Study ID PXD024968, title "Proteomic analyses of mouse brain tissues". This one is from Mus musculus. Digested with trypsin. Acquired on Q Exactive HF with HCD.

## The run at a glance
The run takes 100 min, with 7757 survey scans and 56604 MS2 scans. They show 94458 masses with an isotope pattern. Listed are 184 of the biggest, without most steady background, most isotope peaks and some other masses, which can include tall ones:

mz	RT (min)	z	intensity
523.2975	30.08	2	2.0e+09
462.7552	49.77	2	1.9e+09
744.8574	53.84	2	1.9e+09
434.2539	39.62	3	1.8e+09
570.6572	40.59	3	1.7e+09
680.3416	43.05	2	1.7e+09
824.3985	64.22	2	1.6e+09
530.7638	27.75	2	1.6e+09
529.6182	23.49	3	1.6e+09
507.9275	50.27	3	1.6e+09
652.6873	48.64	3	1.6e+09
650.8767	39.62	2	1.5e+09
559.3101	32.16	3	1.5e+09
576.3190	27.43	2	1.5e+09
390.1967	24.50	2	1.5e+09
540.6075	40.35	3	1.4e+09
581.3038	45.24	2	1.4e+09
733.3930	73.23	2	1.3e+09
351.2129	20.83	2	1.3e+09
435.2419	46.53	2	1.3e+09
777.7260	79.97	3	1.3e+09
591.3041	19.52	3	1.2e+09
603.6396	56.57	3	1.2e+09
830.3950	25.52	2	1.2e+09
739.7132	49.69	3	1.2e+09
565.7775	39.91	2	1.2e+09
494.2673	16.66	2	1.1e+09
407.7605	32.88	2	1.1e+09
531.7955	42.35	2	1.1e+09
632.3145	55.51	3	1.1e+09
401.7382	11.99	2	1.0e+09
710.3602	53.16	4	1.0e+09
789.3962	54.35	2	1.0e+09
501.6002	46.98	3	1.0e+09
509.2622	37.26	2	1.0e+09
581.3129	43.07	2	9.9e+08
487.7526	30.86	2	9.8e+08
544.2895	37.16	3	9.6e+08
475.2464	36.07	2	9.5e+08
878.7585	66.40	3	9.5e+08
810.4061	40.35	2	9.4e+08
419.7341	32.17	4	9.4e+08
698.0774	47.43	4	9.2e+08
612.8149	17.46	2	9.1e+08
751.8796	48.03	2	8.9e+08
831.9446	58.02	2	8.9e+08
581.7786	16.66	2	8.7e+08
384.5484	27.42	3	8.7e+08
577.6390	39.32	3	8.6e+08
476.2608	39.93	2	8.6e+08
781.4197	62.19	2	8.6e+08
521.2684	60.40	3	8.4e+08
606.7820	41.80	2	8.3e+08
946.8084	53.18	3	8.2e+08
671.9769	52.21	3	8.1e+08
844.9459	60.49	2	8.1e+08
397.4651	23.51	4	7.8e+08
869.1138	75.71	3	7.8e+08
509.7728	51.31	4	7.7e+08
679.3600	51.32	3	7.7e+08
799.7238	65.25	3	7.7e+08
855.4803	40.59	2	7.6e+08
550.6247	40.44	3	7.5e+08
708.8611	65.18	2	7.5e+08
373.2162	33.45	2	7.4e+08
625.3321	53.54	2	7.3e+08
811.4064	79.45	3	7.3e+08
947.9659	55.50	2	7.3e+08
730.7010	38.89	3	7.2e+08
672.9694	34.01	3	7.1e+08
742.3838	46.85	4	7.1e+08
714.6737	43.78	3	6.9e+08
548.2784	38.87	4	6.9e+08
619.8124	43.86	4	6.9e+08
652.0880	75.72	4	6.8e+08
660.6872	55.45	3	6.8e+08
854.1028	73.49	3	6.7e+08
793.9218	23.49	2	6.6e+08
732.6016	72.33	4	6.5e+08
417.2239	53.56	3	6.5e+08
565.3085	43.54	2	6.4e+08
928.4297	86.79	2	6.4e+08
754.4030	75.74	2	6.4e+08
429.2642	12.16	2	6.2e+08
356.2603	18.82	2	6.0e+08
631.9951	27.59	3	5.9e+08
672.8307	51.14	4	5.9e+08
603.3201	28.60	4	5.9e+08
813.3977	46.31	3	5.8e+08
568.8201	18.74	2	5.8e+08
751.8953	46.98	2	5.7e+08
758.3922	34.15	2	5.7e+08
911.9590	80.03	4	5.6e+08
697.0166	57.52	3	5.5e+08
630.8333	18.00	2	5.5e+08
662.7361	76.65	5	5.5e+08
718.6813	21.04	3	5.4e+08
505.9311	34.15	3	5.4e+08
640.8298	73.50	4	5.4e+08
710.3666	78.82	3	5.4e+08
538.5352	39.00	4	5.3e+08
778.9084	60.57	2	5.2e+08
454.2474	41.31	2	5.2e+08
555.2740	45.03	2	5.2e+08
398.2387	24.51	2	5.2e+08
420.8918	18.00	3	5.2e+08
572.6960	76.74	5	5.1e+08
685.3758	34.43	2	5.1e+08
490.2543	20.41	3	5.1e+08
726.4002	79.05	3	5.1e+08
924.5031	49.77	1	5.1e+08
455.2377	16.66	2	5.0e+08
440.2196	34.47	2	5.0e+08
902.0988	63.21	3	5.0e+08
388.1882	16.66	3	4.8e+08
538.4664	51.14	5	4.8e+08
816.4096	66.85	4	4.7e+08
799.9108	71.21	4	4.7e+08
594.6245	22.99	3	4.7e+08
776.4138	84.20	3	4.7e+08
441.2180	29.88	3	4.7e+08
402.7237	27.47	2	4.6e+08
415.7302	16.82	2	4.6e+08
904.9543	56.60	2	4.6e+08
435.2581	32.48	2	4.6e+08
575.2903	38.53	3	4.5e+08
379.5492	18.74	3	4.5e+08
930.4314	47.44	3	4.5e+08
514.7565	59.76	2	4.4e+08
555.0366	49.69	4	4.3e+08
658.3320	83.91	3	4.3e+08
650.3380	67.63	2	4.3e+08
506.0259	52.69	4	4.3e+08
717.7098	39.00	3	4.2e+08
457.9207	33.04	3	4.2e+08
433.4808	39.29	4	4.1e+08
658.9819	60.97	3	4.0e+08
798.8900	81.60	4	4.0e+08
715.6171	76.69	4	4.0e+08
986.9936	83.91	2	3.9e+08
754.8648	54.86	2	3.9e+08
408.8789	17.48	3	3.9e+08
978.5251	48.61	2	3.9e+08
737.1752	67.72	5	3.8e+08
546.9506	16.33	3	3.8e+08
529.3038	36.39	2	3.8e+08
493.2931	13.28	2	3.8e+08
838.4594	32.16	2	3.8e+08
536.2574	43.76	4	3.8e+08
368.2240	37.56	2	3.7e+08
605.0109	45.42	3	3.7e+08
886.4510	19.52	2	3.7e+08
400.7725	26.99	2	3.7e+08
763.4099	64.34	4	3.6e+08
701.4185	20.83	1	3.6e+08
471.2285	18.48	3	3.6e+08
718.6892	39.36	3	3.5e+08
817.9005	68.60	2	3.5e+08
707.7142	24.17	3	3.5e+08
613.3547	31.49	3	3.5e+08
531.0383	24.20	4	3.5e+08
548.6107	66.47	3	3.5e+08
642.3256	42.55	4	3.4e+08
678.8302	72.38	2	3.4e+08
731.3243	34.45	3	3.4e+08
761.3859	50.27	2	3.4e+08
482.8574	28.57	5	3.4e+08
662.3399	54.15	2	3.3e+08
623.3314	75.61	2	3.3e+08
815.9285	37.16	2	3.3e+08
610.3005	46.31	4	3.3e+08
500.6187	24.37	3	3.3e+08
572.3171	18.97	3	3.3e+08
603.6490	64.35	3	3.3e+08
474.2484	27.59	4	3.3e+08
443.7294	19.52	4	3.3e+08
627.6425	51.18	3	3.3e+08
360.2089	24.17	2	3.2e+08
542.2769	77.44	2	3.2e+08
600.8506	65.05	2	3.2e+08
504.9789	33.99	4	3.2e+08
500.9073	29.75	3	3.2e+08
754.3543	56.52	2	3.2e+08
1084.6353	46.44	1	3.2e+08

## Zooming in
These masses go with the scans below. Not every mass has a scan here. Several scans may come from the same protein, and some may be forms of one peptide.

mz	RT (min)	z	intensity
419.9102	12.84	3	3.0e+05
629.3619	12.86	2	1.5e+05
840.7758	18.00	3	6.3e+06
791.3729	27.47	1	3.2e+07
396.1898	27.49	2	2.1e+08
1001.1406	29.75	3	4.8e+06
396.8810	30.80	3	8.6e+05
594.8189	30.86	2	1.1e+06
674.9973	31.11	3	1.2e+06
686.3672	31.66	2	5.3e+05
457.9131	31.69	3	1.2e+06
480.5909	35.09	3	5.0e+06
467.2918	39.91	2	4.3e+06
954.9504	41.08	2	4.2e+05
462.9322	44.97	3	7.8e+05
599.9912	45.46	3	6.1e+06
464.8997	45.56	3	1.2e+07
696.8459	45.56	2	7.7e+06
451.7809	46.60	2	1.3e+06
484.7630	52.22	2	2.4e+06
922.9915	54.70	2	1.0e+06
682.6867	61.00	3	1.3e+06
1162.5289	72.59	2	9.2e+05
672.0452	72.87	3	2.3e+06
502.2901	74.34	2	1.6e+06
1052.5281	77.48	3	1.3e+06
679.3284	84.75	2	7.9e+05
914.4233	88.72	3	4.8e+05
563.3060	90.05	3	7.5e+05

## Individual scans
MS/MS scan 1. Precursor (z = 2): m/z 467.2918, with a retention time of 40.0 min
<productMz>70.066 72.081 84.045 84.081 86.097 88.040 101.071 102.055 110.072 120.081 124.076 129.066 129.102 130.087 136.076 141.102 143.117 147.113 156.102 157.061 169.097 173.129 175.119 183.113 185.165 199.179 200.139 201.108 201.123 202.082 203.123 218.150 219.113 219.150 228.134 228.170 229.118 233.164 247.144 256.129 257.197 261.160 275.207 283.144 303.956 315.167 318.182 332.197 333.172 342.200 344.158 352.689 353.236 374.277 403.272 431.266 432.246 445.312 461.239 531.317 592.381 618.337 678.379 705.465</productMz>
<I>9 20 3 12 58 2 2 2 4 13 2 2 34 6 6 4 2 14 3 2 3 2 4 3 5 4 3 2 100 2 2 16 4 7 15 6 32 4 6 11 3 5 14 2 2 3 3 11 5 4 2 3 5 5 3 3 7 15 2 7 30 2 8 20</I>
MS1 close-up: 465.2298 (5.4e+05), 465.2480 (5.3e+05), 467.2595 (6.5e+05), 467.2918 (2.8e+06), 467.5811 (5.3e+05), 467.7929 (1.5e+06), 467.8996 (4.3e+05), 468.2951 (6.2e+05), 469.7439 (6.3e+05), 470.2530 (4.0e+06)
Matched peaks: imm V at 72.081 | imm K-NH3 at 84.081 | imm L/I at 86.097 | a1 at 88.040 | imm F at 120.081 | y1-H2O at 129.102 | y1-NH3 at 130.087 | y1 at 147.113 | a2 at 201.123 | int FA at 219.113 | int VK at 228.170 | b2 at 229.118 | int IF-CO at 233.164 | y2-H2O at 257.197 | int IF at 261.160 | y2 at 275.207 | int FAV at 318.182 | int IFA at 332.197 | b3 at 342.200 | y6²⁺ at 353.236 | y3 at 374.277 | int IFAV at 431.266 | y4 at 445.312 | y5 at 592.381 | y6 at 705.465
Leading candidate: DIIFAVKK (0.99)
Source protein: Pyruvate dehydrogenase E1 component subunit beta, mitochondrial (Pdhb, Q9D051)

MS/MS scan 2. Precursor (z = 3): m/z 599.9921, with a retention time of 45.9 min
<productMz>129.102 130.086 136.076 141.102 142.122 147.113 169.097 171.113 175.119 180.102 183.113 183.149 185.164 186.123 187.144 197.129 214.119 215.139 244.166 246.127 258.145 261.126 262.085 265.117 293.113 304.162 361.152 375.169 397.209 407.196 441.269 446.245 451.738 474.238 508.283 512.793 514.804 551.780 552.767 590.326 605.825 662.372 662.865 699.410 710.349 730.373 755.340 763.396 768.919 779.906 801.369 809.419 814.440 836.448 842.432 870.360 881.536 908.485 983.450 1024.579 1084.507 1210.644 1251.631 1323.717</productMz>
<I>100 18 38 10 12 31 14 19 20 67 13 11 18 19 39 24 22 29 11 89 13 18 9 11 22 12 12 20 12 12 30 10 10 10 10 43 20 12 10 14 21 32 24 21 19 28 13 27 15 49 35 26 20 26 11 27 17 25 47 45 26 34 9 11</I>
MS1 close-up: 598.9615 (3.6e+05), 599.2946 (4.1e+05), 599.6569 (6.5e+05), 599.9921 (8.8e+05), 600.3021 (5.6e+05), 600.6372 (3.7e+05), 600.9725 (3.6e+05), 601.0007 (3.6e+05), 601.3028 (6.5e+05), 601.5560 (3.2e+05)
Matched peaks: no ion series assigned
Leading candidate: unassigned
Some peaks fit a peptide that may have been co-isolated: IM[Oxidation]NVIGEPIDERGPIK [z=3] - y1 at 147.113 | b2 at 261.126 | b3 at 375.169 | b4 at 474.238 | y6 at 699.410 | y7 at 814.440 | y9 at 1024.579 | y11 at 1210.644

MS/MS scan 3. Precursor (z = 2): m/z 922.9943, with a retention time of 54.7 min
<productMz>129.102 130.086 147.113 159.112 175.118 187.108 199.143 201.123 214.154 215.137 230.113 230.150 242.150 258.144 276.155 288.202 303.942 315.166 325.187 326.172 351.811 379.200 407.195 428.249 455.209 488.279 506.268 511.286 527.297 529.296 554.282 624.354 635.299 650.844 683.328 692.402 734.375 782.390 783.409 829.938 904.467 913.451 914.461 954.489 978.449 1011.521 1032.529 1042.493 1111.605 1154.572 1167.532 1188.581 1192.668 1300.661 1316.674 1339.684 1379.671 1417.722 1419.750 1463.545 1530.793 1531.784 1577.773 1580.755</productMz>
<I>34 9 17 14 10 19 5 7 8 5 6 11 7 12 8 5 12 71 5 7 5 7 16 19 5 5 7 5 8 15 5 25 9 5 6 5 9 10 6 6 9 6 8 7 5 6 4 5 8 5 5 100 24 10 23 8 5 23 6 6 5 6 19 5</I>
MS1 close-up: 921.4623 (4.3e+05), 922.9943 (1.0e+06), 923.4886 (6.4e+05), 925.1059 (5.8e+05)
Matched peaks: y1-H2O at 129.102 | y1-NH3 at 130.086 | y1 at 147.113 | a2 at 159.112 | b2 at 187.108 | int QI-CO at 214.154 | int IT at 215.137 | int TK at 230.150 | int QI at 242.150 | y2-H2O at 258.144 | y2 at 276.155 | b3 at 315.166 | y3 at 407.195 | b4 at 428.249 | int PLED at 455.209 | y4 at 506.268 | b5-H2O at 511.286 | b5 at 529.296 | int PLEDV at 554.282 | y5 at 635.299 | int PLEDVE at 683.328 | y6 at 734.375 | y14²⁺ at 829.938 | y8 at 978.449 | b10 at 1111.605 | y10 at 1188.581 | y11 at 1316.674 | y12 at 1417.722 | y13 at 1530.793 | y13+i at 1531.784
Leading candidate: SVQITKPLEDVEVMEK (0.90)
Source protein: non-specific serine/threonine protein kinase (Obscn, J9JIB2)

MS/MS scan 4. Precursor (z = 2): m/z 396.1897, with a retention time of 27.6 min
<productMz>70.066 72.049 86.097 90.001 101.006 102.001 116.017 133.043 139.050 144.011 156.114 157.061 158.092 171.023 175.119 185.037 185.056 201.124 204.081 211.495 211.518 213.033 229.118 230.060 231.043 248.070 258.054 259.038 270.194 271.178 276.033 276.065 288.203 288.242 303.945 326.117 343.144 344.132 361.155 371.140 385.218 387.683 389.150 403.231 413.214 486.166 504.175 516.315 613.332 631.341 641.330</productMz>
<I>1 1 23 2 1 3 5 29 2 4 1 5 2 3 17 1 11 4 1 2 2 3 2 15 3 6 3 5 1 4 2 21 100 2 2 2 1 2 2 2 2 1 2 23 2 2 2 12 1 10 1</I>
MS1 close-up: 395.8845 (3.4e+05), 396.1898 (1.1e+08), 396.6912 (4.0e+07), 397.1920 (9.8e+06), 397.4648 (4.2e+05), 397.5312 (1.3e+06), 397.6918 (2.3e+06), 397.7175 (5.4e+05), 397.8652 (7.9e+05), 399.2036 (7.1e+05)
Matched peaks: imm L/I at 86.097 | y1-NH3 at 158.092 | y1 at 175.119 | int DI-CO at 201.124 | int DI at 229.118 | y2-H2O at 270.194 | y2-NH3 at 271.178 | y2 at 288.203 | a4 at 361.155 | b4-H2O at 371.140 | y3-H2O at 385.218 | b4 at 389.150 | y3 at 403.231 | b5-H2O at 486.166 | b5 at 504.175
Leading candidate: DAMADIR (0.85) or something else (0.15)
Source protein: Coiled-coil domain-containing protein 158 (Ccdc158, Q8CDI6)

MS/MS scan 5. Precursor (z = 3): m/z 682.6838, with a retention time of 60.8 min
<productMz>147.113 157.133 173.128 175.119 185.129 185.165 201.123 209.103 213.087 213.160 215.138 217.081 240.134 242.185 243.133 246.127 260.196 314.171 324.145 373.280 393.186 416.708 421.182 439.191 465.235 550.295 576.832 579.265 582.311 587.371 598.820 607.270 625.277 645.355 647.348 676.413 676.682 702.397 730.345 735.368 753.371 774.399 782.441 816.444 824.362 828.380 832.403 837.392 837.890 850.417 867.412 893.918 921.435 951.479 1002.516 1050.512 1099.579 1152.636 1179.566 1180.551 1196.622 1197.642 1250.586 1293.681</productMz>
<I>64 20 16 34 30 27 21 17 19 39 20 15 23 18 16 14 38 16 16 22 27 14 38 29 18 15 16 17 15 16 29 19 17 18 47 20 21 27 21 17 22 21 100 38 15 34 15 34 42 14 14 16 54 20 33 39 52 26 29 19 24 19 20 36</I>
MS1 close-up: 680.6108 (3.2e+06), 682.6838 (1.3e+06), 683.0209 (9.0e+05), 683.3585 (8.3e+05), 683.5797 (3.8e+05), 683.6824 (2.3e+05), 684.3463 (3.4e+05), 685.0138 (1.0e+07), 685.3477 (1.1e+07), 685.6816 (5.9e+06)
Matched peaks: y1 at 147.113 | int AH at 209.103 | b2-H2O at 213.087 | y2-H2O at 242.185 | y2 at 260.196 | int HW at 324.145 | y3 at 373.280 | b7-H2O²⁺ at 416.708 | b4-H2O at 421.182 | b4 at 439.191 | b8-H2O²⁺ at 465.235 | y9²⁺ at 550.295 | y14³⁺ at 582.311 | y5 at 587.371 | y10²⁺ at 598.820 | b5-H2O at 607.270 | b5 at 625.277 | y11²⁺ at 647.348 | precursor-H2O³⁺ at 676.682 | y6 at 702.397 | b12²⁺ at 730.345 | b6-H2O at 735.368 | b6 at 753.371 | y7 at 816.444 | b14-H2O²⁺ at 828.380 | b7-H2O at 832.403 | b14²⁺ at 837.392 | b14²⁺+i at 837.890 | b7 at 850.417 | b15²⁺ at 893.918 | y8 at 1002.516 | y9 at 1099.579 | y10 at 1196.622 | y11 at 1293.681
Leading candidate: ETAHWKPPPWNDVDILK (0.99)
Source protein: NADH dehydrogenase [ubiquinone] iron-sulfur protein 2, mitochondrial (Ndufs2, Q91WD5)

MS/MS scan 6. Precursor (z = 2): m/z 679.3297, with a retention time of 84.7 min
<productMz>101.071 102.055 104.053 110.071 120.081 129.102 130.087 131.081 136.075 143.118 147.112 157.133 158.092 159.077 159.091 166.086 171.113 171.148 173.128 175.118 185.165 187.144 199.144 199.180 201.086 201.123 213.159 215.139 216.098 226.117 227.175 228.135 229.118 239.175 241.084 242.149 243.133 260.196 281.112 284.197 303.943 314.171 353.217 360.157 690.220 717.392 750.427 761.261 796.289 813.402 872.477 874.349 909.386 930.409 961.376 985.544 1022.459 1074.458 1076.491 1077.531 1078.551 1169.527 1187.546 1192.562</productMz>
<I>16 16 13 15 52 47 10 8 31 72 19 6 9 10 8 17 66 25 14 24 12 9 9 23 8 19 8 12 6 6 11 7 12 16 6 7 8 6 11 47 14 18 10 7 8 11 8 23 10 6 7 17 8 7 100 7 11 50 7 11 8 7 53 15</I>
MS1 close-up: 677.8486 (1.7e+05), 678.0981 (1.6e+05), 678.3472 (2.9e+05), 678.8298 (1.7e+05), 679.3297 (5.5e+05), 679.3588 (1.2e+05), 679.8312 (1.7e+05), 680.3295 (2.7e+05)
Matched peaks: imm E at 102.055 | imm F at 120.081 | a2 at 143.118 | y1 at 166.086 | b2 at 171.113 | int LS-CO at 173.128 | int VL-CO at 185.165 | int LL-CO at 199.180 | int LS at 201.123 | int VL at 213.159 | int LL at 227.175 | y2 at 281.112 | b3 at 284.197 | y5 at 690.220 | y6 at 761.261 | y7 at 874.349 | y8 at 961.376 | y9 at 1074.458 | b10 at 1077.531 | y10-H2O at 1169.527 | y10 at 1187.546 | b11 at 1192.562
Leading candidate: AVLLSLAEEEDF with a sodium ion in place of a proton (+21.982 Da) (unlocalised) (0.90)
Source protein: Phosphorylase b kinase gamma catalytic chain, skeletal muscle/heart isoform (Phkg1, P07934)

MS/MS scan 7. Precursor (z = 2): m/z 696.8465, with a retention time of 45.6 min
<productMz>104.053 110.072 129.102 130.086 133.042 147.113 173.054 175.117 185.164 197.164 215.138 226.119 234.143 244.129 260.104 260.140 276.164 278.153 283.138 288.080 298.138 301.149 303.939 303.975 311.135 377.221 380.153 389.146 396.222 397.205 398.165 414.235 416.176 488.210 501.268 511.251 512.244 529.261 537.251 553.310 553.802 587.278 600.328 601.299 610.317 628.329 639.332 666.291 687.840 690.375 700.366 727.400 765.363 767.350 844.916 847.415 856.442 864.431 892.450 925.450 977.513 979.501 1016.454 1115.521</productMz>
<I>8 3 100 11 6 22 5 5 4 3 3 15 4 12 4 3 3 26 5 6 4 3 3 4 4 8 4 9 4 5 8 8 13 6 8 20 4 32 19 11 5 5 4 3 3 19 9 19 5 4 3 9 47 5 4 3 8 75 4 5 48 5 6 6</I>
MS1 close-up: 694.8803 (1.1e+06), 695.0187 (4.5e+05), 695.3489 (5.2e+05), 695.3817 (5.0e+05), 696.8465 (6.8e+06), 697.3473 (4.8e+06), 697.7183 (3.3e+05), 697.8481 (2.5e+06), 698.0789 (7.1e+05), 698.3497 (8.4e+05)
Matched peaks: imm M at 104.053 | y1-H2O at 129.102 | y1-NH3 at 130.086 | imm C(cam) at 133.042 | y1 at 147.113 | b2 at 173.054 | int DK at 244.129 | int C[Carbamidomethyl]V at 260.104 | y2-H2O at 260.140 | y2 at 278.153 | b3 at 288.080 | int GDK at 301.149 | y3 at 377.221 | int VEC[Carbamidomethyl] at 389.146 | b4-H2O at 398.165 | int GDKL at 414.235 | b4 at 416.176 | a5 at 501.268 | b5-H2O at 511.251 | b5 at 529.261 | y4 at 537.251 | y9²⁺ at 553.310 | b6-H2O at 610.317 | b6 at 628.329 | y11²⁺ at 639.332 | y5 at 666.291 | precursor-H2O²⁺ at 687.840 | b7 at 727.400 | y6 at 765.363 | b8 at 856.442 | y7 at 864.431 | y8 at 977.513
Leading candidate: DGDKLVVEC[Carbamidomethyl]VMK (0.99)
Source protein: Fatty acid-binding protein, adipocyte (Fabp4, P04117)

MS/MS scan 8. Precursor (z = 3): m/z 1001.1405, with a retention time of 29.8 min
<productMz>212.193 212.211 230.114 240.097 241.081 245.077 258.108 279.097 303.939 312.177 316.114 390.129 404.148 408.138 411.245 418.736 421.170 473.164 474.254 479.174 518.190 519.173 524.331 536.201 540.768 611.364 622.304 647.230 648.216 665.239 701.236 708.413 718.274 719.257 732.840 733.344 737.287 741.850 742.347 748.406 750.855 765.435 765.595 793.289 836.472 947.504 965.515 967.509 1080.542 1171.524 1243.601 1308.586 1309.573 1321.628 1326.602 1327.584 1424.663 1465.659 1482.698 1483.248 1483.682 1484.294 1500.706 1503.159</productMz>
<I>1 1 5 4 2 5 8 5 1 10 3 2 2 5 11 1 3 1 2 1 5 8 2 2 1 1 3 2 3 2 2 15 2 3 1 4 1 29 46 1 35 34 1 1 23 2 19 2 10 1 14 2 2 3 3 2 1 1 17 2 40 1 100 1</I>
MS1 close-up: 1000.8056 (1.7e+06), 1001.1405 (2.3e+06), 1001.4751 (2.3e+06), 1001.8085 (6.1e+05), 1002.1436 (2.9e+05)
Matched peaks: no ion series assigned
Leading candidate: not identified

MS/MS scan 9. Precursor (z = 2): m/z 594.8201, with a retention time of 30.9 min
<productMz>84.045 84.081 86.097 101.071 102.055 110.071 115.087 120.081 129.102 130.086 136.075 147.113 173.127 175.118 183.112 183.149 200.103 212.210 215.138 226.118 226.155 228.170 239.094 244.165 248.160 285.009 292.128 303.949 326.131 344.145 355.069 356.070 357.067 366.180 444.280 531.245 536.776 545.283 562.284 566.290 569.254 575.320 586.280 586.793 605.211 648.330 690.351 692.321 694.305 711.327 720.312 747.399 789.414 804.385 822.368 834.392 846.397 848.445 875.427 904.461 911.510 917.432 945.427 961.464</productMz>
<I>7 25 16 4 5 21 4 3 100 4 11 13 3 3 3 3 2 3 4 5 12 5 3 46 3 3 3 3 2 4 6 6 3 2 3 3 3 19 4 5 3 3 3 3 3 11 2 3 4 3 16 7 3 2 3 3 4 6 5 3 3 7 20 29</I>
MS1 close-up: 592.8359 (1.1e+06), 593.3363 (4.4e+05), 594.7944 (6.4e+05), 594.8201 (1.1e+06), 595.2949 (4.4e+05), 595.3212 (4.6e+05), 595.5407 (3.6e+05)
Matched peaks: imm K-NH3 at 84.081 | imm L/I at 86.097 | y1-H2O at 129.102 | y1-NH3 at 130.086 | y1 at 147.113 | y2-H2O at 226.155 | b2 at 228.170 | y2 at 244.165 | y4 at 444.280 | y10-NH3²⁺ at 536.776 | y10²⁺ at 545.283 | y5 at 575.320 | y6 at 690.351 | y7 at 789.414 | y9 at 961.464
Leading candidate: VKGDVDMSLPK (0.95)
Source protein: AHNAK nucleoprotein (Ahnak, E9Q616)
Likely interfering peptide: KDTGEYQLTVSNAAGTK [z=3] - y2 at 248.160 | y7 at 648.330 | b6 at 694.305 | y8 at 747.399 | y9 at 848.445

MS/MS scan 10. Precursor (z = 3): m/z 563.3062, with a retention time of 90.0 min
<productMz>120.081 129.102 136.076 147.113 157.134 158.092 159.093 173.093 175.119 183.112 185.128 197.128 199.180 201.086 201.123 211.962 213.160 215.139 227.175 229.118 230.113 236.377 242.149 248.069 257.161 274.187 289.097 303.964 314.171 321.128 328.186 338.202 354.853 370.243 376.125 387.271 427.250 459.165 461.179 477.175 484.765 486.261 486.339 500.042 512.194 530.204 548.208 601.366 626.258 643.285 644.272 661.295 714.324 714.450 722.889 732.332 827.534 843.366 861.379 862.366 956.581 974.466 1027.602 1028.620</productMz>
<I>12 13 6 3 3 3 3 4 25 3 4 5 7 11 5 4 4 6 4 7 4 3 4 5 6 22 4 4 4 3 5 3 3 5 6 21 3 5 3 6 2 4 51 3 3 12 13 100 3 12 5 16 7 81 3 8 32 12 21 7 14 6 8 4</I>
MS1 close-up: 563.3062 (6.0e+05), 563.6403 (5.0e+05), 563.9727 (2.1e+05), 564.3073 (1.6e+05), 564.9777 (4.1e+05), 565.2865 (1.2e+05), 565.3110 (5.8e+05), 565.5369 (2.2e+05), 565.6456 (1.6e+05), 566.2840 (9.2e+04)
Matched peaks: int AL-CO at 157.134 | y1-NH3 at 158.092 | int TA at 173.093 | y1 at 175.119 | int AL at 185.128 | int IL-CO at 199.180 | int AE at 201.086 | int LD-CO at 201.123 | int VL at 213.160 | int IL at 227.175 | int LD at 229.118 | int QT at 230.113 | b2 at 248.069 | y2-NH3 at 257.161 | y2 at 274.187 | int C[Carbamidomethyl]Q at 289.097 | int LAE at 314.171 | int LDV at 328.186 | y3-NH3 at 370.243 | b3 at 376.125 | y3 at 387.271 | b4-H2O at 459.165 | int C[Carbamidomethyl]QTA at 461.179 | b4 at 477.175 | y4 at 486.339 | b5-H2O at 530.204 | b5 at 548.208 | y5 at 601.366 | b6-H2O at 643.285 | b6-NH3 at 644.272 | b6 at 661.295 | b7-H2O at 714.324 | y6 at 714.450 | b7 at 732.332 | y7 at 827.534 | b8-H2O at 843.366 | b8 at 861.379 | y8 at 956.581 | b9 at 974.466
Leading candidate: SC[Carbamidomethyl]QTALAEILDVLVR (0.99)
Source protein: Isoleucine--tRNA ligase, mitochondrial (Iars2, Q8BIJ6)

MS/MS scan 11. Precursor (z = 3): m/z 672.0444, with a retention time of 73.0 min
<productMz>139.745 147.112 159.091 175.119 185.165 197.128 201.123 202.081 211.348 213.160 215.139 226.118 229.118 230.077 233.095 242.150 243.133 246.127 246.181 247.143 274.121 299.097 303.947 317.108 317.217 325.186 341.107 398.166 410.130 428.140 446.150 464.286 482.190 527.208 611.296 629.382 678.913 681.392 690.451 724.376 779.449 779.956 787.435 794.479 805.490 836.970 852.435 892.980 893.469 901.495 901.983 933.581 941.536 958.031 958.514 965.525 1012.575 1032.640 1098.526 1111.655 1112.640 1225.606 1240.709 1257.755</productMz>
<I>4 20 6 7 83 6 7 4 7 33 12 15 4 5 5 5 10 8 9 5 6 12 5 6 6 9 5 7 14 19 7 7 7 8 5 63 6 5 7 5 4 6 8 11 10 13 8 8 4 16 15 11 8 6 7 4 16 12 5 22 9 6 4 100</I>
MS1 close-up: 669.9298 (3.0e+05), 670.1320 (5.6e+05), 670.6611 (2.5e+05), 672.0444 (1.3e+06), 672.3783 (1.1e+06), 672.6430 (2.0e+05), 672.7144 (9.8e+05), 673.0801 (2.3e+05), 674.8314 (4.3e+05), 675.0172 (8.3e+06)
Matched peaks: y1 at 147.112 | a2 at 185.165 | int VP at 197.128 | int DI-CO at 201.123 | int NS at 202.081 | b2 at 213.160 | int LE-CO at 215.139 | int PQ at 226.118 | int DI at 229.118 | int DN at 230.077 | int LE at 243.133 | y2 at 246.181 | int DNS-H2O at 299.097 | int DNS at 317.108 | y3 at 317.217 | int VPQ at 325.186 | int EDNS at 446.150 | y4 at 464.286 | y11²⁺ at 629.382 | y12²⁺ at 678.913 | int PQVKDI at 681.392 | y6 at 690.451 | y14²⁺ at 779.449 | y14²⁺+i at 779.956 | y7 at 805.490 | y15²⁺ at 836.970 | y16-NH3²⁺ at 892.980 | y16²⁺ at 901.495 | y8 at 933.581 | y17²⁺ at 958.031 | y9 at 1032.640 | y11-NH3 at 1240.709 | y11 at 1257.755
Leading candidate: VLEDNSVPQVKDIIFAVK (0.99)
Source protein: Pyruvate dehydrogenase E1 component subunit beta, mitochondrial (Pdhb, Q9D051)

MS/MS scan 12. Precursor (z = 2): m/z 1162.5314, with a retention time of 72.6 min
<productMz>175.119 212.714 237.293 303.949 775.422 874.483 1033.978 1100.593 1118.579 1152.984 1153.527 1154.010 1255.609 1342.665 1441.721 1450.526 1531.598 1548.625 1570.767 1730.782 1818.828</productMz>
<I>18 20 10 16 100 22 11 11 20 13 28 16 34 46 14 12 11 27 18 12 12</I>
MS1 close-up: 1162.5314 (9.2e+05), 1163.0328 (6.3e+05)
Matched peaks: y1 at 175.119 | y6 at 775.422 | y7 at 874.483 | y9 at 1118.579 | precursor-NH3²⁺ at 1153.527 | y10 at 1255.609 | y11 at 1342.665 | y12 at 1441.721 | b14 at 1548.625 | y13 at 1570.767 | y14 at 1730.782
Leading candidate: EGATFSC[Carbamidomethyl]EVSHDEVPGLWFR at M+1 (0.90)
Source protein: non-specific serine/threonine protein kinase (Obscn, J9JIB2)

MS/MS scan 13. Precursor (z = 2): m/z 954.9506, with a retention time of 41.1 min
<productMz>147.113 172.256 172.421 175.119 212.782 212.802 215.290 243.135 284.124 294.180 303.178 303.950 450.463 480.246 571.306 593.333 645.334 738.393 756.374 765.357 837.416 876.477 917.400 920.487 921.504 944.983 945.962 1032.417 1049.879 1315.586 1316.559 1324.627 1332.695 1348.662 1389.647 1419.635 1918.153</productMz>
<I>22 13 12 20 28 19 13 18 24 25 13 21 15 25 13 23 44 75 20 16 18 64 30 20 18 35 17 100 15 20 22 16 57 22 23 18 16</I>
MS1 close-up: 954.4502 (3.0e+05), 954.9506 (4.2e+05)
Matched peaks: y1 at 147.113 | y2 at 294.180 | y4 at 480.246 | y5 at 593.333 | y8 at 876.477 | b8 at 917.400 | b9 at 1032.417 | b12 at 1315.586
Leading candidate: GRTQEETDDPSVIGEFK at M+1 (0.90)
Source protein: Dysferlin (Dysf, Q9ESD7)

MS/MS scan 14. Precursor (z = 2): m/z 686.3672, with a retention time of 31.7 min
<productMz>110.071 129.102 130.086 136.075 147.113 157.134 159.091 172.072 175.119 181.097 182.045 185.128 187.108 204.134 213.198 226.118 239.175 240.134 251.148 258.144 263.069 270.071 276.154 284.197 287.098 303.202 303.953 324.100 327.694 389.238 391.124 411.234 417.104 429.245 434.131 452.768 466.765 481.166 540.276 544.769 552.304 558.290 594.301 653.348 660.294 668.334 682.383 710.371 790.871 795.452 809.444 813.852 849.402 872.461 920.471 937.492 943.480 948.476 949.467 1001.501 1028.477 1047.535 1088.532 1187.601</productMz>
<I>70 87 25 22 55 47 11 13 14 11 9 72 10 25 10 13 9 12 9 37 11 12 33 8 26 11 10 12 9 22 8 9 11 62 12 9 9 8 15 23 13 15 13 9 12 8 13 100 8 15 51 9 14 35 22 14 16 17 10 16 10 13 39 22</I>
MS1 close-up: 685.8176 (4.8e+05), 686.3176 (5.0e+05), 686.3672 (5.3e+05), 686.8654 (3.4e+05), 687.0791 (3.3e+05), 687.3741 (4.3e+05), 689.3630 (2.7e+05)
Matched peaks: y1-H2O at 129.102 | y1-NH3 at 130.086 | y1 at 147.113 | a2 at 157.134 | imm W at 159.091 | b2 at 185.128 | y2-NH3 at 187.108 | y2 at 204.134 | b3 at 284.197 | y4-H2O at 411.234 | y4 at 429.245 | y5-H2O at 540.276 | y9²⁺ at 544.769 | y5 at 558.290 | y10²⁺ at 594.301 | b6-H2O at 668.334 | y7 at 872.461 | b8 at 943.480 | y8 at 1001.501 | y9 at 1088.532 | y10 at 1187.601
Leading candidate: ALVSEWKEPQGK (0.99)
Source protein: DNA damage-binding protein 1 (Ddb1, Q3U1J4)
Likely interfering peptide: GNDM[Oxidation]QVGTYIEK [z=2] - b2 at 172.072 | y2 at 276.154 | b3 at 287.098 | y3 at 389.238 | b4 at 434.131 | y4 at 552.304 | y5 at 653.348 | y6 at 710.371 | y7 at 809.444 | y8 at 937.492

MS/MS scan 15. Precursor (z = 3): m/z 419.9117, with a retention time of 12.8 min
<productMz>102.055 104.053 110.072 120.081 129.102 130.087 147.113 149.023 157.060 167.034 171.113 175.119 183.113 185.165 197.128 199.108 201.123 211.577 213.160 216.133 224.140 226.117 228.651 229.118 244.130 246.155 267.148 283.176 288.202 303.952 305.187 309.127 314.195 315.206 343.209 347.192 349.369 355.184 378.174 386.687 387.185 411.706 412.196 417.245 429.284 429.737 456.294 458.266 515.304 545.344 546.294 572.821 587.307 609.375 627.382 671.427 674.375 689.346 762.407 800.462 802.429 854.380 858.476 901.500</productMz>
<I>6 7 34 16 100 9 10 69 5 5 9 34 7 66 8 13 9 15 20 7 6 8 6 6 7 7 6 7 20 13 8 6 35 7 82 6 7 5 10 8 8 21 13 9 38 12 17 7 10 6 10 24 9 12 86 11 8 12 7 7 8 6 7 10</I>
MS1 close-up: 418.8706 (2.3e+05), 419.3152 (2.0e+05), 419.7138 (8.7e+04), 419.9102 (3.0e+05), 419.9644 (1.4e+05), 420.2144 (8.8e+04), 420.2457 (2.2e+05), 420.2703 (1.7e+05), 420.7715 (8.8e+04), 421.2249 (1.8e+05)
Matched peaks: imm E at 102.055 | y1 at 175.119 | a2 at 201.123 | y4²⁺ at 228.651 | b2 at 229.118 | y2 at 246.155 | y3 at 343.209 | y4 at 456.294 | b4 at 458.266 | y9²⁺ at 515.304 | y10²⁺ at 572.821 | b5 at 587.307 | y6 at 671.427 | y7 at 800.462 | b7 at 802.429 | y8 at 901.500
Leading candidate: LDKTESKIPAR (0.99)
Source protein: Dysferlin (Dysf, Q9ESD7)

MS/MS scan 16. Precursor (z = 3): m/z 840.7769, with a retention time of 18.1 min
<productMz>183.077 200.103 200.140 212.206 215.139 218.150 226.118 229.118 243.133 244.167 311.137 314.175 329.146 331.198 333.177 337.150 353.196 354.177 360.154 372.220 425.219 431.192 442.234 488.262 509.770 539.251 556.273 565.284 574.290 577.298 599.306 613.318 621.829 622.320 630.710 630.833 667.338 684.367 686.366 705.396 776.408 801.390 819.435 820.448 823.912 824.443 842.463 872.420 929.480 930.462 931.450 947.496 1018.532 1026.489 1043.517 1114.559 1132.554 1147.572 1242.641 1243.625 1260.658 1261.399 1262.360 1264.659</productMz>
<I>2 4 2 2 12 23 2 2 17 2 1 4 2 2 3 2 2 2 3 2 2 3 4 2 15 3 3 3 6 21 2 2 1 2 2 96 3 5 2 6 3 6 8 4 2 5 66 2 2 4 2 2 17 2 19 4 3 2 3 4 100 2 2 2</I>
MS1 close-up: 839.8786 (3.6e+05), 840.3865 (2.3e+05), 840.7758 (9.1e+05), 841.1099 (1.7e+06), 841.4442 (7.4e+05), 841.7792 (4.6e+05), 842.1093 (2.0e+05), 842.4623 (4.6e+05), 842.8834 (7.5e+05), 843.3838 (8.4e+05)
Matched peaks: no ion series assigned
Leading candidate: unassigned

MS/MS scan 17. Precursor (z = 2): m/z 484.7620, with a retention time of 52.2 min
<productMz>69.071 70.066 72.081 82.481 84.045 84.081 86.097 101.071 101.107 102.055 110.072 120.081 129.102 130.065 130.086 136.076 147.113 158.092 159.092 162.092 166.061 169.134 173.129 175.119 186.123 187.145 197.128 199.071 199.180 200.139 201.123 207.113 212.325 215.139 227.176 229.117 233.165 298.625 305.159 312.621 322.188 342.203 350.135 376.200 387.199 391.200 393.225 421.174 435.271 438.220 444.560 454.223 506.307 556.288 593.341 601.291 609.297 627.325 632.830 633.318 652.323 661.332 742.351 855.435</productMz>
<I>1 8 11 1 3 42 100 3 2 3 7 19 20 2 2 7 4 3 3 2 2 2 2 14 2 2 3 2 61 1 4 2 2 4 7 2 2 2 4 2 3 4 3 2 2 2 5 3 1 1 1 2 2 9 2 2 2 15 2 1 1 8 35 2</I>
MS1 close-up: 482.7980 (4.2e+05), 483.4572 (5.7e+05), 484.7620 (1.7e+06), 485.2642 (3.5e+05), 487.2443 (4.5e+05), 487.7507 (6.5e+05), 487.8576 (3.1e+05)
Matched peaks: imm L/I at 86.097 | imm F at 120.081 | imm Y at 136.076 | y1-NH3 at 158.092 | y1 at 175.119 | a2 at 199.180 | int ID-CO at 201.123 | b2 at 227.176 | int ID at 229.117 | y2-NH3 at 305.159 | y2 at 322.188 | b3 at 342.203 | int DAY at 350.135 | y3-NH3 at 376.200 | y3 at 393.225 | int DAYA at 421.174 | y4 at 556.288 | y5 at 627.325 | y6 at 742.351 | y7 at 855.435
Leading candidate: LIDAYAFR (0.99)
Source protein: Phosphorylase b kinase gamma catalytic chain, skeletal muscle/heart isoform (Phkg1, P07934)

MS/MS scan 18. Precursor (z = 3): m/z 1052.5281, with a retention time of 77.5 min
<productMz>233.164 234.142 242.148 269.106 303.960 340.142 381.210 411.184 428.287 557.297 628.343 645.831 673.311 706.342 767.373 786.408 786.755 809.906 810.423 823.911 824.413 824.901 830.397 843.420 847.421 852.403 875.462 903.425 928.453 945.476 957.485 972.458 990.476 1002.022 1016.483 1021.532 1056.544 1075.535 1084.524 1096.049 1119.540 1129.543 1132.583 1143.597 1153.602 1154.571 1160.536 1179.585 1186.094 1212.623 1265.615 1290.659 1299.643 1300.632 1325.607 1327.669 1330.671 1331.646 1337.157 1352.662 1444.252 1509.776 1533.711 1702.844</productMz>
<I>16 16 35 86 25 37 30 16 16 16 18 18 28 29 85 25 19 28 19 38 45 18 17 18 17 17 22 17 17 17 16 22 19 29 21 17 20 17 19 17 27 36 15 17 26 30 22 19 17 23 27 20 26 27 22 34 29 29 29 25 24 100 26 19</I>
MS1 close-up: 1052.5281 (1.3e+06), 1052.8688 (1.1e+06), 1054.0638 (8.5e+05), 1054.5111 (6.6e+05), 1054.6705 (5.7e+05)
Matched peaks: y2 at 234.142 | b2 at 269.106 | b3 at 340.142 | y3 at 381.210 | b4 at 411.184 | b12²⁺ at 645.831 | y5 at 673.311 | b14²⁺ at 767.373 | y6 at 786.408 | b15²⁺ at 823.911 | b15²⁺+i at 824.413 | b7 at 843.420 | b18²⁺ at 957.485 | y17²⁺ at 1002.022 | y9 at 1129.543 | b11 at 1153.602 | b12 at 1290.659 | y11 at 1299.643 | y26²⁺ at 1444.252 | y13 at 1509.776 | b14 at 1533.711
Leading candidate: MHAAYIRPGGVHQDLPLGLLDDIYEFSK (0.90)
Source protein: NADH dehydrogenase [ubiquinone] iron-sulfur protein 2, mitochondrial (Ndufs2, Q91WD5)

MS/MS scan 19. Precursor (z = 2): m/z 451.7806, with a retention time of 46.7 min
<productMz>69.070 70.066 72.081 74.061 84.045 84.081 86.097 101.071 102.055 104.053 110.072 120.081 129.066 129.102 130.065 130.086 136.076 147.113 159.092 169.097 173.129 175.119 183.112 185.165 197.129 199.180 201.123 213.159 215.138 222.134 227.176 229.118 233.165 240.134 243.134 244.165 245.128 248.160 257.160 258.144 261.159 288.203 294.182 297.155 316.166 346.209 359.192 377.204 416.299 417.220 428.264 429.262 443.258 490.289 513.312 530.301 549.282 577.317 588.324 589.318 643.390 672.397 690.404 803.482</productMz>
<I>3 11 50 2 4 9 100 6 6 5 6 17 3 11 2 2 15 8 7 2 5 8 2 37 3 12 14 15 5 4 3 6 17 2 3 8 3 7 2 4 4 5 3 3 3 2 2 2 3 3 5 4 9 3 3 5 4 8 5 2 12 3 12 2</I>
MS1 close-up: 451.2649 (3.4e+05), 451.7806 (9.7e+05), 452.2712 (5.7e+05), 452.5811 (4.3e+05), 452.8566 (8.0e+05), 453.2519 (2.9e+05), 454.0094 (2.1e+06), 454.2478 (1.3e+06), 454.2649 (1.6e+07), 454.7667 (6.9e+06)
Matched peaks: imm V at 72.081 | imm T at 74.061 | imm E-H2O at 84.045 | imm K-NH3 at 84.081 | imm L/I at 86.097 | imm E at 102.055 | y1-H2O at 129.102 | y1-NH3 at 130.086 | y1 at 147.113 | int LS-CO at 173.129 | int LS-H2O at 183.112 | a2 at 185.165 | int LL-CO at 199.180 | int LS at 201.123 | b2 at 213.159 | int LE-CO at 215.138 | int LL at 227.176 | int LE at 243.134 | y2 at 248.160 | y3-H2O at 359.192 | y3 at 377.204 | y4 at 490.289 | y5 at 577.317 | y6-H2O at 672.397 | y6 at 690.404 | y7 at 803.482
Leading candidate: VLLSLETK (0.99)
Source protein: Dysferlin (Dysf, Q9ESD7)

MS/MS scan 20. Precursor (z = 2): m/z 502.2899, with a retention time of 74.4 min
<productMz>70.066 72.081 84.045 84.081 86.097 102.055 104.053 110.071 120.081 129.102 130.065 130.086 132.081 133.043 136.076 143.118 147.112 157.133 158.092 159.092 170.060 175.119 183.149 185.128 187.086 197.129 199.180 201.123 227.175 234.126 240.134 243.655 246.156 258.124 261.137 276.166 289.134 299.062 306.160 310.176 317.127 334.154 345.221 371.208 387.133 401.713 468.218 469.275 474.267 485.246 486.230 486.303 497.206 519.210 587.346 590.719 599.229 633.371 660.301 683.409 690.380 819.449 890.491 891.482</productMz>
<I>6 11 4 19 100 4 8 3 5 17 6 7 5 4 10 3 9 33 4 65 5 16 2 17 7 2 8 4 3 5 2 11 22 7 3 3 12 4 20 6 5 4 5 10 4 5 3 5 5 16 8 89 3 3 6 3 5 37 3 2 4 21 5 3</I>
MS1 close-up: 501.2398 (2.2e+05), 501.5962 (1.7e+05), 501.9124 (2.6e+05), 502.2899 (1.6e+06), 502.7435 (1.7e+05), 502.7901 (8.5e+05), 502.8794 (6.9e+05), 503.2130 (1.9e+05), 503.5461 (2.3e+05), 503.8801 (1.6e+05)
Matched peaks: imm P at 70.066 | imm L/I at 86.097 | imm F at 120.081 | a2 at 157.133 | y1-NH3 at 158.092 | imm W at 159.092 | y1 at 175.119 | b2 at 185.128 | y4²⁺ at 243.655 | int AW at 258.124 | y2 at 276.166 | int WF-CO at 306.160 | int WF at 334.154 | b3 at 371.208 | y6-NH3²⁺ at 401.713 | y4-NH3 at 469.275 | y4 at 486.303 | y5 at 633.371 | y6 at 819.449 | y7 at 890.491
Leading candidate: LAWFPLTR (0.99)
Source protein: Dysferlin (Dysf, Q9ESD7)

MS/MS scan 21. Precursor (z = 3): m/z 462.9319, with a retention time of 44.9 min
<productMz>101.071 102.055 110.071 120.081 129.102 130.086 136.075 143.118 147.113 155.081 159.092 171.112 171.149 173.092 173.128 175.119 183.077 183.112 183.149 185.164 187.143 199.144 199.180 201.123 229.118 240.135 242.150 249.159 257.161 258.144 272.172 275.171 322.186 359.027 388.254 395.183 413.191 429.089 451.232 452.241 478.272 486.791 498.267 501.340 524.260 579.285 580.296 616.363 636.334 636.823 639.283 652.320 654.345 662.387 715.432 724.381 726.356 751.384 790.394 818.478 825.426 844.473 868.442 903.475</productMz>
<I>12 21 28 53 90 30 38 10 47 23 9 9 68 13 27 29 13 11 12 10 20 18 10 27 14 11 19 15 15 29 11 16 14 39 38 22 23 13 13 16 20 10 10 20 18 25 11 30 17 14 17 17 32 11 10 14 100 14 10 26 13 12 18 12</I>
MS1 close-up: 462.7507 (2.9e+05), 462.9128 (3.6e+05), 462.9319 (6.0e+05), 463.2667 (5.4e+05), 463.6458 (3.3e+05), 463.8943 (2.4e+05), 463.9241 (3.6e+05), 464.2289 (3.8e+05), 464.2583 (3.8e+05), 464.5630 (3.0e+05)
Matched peaks: imm Q at 101.071 | a1 at 102.055 | y1-H2O at 129.102 | y1-NH3 at 130.086 | y1 at 147.113 | a2 at 173.092 | b2-H2O at 183.077 | y2-H2O at 257.161 | y2-NH3 at 258.144 | y2 at 275.171 | y3 at 388.254 | y8-NH3²⁺ at 478.272 | y8²⁺ at 486.791 | y4 at 501.340 | y5 at 616.363 | b6-H2O at 654.345 | y6 at 715.432 | y7 at 844.473 | b8-H2O at 868.442
Leading candidate: EATLKEVDILQK (0.99)
Source protein: Phosphorylase b kinase gamma catalytic chain, skeletal muscle/heart isoform (Phkg1, P07934)
Likely interfering peptide: VVFQEFR [z=2] - y1 at 175.119 | b2 at 199.144 | y2 at 322.186 | y3 at 451.232 | y4 at 579.285 | y5 at 726.356 | y6 at 825.426

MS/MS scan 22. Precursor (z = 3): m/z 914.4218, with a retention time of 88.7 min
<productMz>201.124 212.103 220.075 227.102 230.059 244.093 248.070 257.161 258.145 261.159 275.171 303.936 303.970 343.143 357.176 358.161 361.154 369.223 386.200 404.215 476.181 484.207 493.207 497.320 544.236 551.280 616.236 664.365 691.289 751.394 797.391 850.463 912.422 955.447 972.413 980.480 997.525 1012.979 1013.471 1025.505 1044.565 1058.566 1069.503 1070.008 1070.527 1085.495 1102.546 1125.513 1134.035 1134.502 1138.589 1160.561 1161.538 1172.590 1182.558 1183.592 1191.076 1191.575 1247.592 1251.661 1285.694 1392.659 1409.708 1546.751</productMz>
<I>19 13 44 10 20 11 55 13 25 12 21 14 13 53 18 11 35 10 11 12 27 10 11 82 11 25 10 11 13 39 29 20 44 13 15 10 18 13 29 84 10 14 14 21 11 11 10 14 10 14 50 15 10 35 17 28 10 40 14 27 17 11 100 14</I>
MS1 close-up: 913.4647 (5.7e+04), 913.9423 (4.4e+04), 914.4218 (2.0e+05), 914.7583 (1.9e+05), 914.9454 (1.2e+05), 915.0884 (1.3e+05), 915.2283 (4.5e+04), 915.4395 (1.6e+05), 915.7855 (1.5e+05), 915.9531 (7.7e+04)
Matched peaks: int SL at 201.124 | a2 at 220.075 | int PE at 227.102 | b2-H2O at 230.059 | int DQ at 244.093 | b2 at 248.070 | y2-H2O at 257.161 | y2-NH3 at 258.145 | int LF at 261.159 | y2 at 275.171 | b3-H2O at 343.143 | int LDQ at 357.176 | b3 at 361.154 | y3-H2O at 386.200 | y3 at 404.215 | b4 at 476.181 | y4 at 551.280 | y5 at 664.365 | y6 at 751.394 | y7 at 850.463 | y15²⁺ at 955.447 | y8 at 997.525 | y16²⁺ at 1012.979 | y17²⁺ at 1069.503 | y17²⁺+i at 1070.008 | y19-NH3²⁺ at 1182.558 | y9 at 1183.592 | y19²⁺ at 1191.076 | y20²⁺ at 1247.592 | y11-NH3 at 1392.659 | y11 at 1409.708 | y12 at 1546.751
Leading candidate: C[Carbamidomethyl]SLDQLDDTFHPEWFVSLFEQK (0.99)
Source protein: Dysferlin (Dysf, Q9ESD7)

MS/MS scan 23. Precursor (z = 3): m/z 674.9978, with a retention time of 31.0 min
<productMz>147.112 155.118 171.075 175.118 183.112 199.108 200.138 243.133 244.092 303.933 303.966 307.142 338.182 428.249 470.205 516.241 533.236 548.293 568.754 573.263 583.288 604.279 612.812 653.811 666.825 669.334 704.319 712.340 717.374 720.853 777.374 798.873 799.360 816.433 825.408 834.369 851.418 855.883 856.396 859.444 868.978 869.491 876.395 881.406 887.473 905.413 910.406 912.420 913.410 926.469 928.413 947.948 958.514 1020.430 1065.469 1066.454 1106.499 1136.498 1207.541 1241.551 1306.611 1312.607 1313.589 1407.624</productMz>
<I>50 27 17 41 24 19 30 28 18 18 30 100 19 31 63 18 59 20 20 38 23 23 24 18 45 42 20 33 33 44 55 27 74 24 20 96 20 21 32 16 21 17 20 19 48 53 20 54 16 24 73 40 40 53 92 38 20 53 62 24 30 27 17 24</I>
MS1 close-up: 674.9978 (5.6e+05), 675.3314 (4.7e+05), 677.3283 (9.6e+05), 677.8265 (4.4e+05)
Matched peaks: y1 at 147.112 | b2-NH3 at 183.112 | b2 at 200.138 | int EI at 243.133 | y2 at 307.142 | b4 at 428.249 | y3 at 470.205 | y8²⁺ at 533.236 | b11²⁺ at 548.293 | y9²⁺ at 568.754 | y4 at 583.288 | y10²⁺ at 604.279 | b12²⁺ at 612.812 | y11²⁺ at 653.811 | precursor-NH3³⁺ at 669.334 | y12²⁺ at 704.319 | y5 at 712.340 | b7 at 717.374 | b14²⁺ at 720.853 | y6 at 799.360 | b8 at 816.433 | y15²⁺ at 855.883 | b9 at 887.473 | y7-H2O at 910.406 | y16²⁺ at 912.420 | y7 at 928.413 | y17²⁺ at 947.948 | b10 at 958.514 | y8 at 1065.469 | y9 at 1136.498 | y10 at 1207.541 | y11 at 1306.611
Leading candidate: KALDSTTVAAHESEIYC[Carbamidomethyl]K (0.99)
Source protein: Cysteine and glycine-rich protein 3 (Csrp3, P50462)
Likely interfering peptide: DSQDAGGFGPEDR [z=2] - y1 at 175.118 | y4 at 516.241 | y5 at 573.263 | y8 at 834.369 | y9 at 905.413 | y10 at 1020.430

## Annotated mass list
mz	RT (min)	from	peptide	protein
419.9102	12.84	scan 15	LDKTESKIPAR	Dysf
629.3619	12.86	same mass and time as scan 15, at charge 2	LDKTESKIPAR	Dysf
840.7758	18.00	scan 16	unknown	-
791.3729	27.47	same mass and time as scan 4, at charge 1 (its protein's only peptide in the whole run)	DAMADIR	Ccdc158 (rests on one peptide)
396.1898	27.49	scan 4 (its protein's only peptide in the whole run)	DAMADIR	Ccdc158 (rests on one peptide)
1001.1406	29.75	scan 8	unknown	-
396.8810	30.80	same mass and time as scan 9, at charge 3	VKGDVDMSLPK	Ahnak
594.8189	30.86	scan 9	VKGDVDMSLPK	Ahnak
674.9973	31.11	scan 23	KALDSTTVAAHESEIYC[Carbamidomethyl]K	Csrp3
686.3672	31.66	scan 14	ALVSEWKEPQGK	Ddb1
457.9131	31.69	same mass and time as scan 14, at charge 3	ALVSEWKEPQGK	Ddb1
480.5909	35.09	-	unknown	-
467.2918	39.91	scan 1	DIIFAVKK	Pdhb
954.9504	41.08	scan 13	GRTQEETDDPSVIGEFK at M+1	Dysf
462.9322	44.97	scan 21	EATLKEVDILQK	Phkg1
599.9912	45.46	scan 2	unknown	-
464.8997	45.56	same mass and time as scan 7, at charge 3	DGDKLVVEC[Carbamidomethyl]VMK	Fabp4
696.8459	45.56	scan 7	DGDKLVVEC[Carbamidomethyl]VMK	Fabp4
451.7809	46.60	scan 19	VLLSLETK	Dysf
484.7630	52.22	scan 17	LIDAYAFR	Phkg1
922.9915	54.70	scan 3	SVQITKPLEDVEVMEK	Obscn
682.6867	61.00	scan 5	ETAHWKPPPWNDVDILK	Ndufs2
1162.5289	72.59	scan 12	EGATFSC[Carbamidomethyl]EVSHDEVPGLWFR at M+1	Obscn
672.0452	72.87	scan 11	VLEDNSVPQVKDIIFAVK	Pdhb
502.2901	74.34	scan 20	LAWFPLTR	Dysf
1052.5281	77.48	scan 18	MHAAYIRPGGVHQDLPLGLLDDIYEFSK	Ndufs2
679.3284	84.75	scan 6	AVLLSLAEEEDF with a sodium ion in place of a proton (+21.982 Da); the site is not settled	Phkg1
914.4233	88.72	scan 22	C[Carbamidomethyl]SLDQLDDTFHPEWFVSLFEQK	Dysf
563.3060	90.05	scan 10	SC[Carbamidomethyl]QTALAEILDVLVR	Iars2

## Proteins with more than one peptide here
- Scans 1 and 11: 2 peptides of Pyruvate dehydrogenase E1 component subunit beta, mitochondrial (Pdhb, Q9D051). These scans cover residues 337-355 of its 359 residues.
- Scans 3 and 12: 2 peptides of non-specific serine/threonine protein kinase (Obscn, J9JIB2). These scans cover residues 48-83 of its 849 residues.
- Scans 5 and 18: 2 peptides of NADH dehydrogenase [ubiquinone] iron-sulfur protein 2, mitochondrial (Ndufs2, Q91WD5). These scans cover residues 57-73 and 222-249 of its 463 residues.
- Scans 6, 17 and 21: 3 peptides of Phosphorylase b kinase gamma catalytic chain, skeletal muscle/heart isoform (Phkg1, P07934). These scans cover residues 69-80, 346-353 and 377-388 of its 388 residues.
- Scans 13, 15, 19, 20 and 22: 5 peptides of Dysferlin (Dysf, Q9ESD7). These scans cover residues 558-565, 1265-1272, 1540-1556, 1905-1915 and 1952-1973 of its 2090 residues.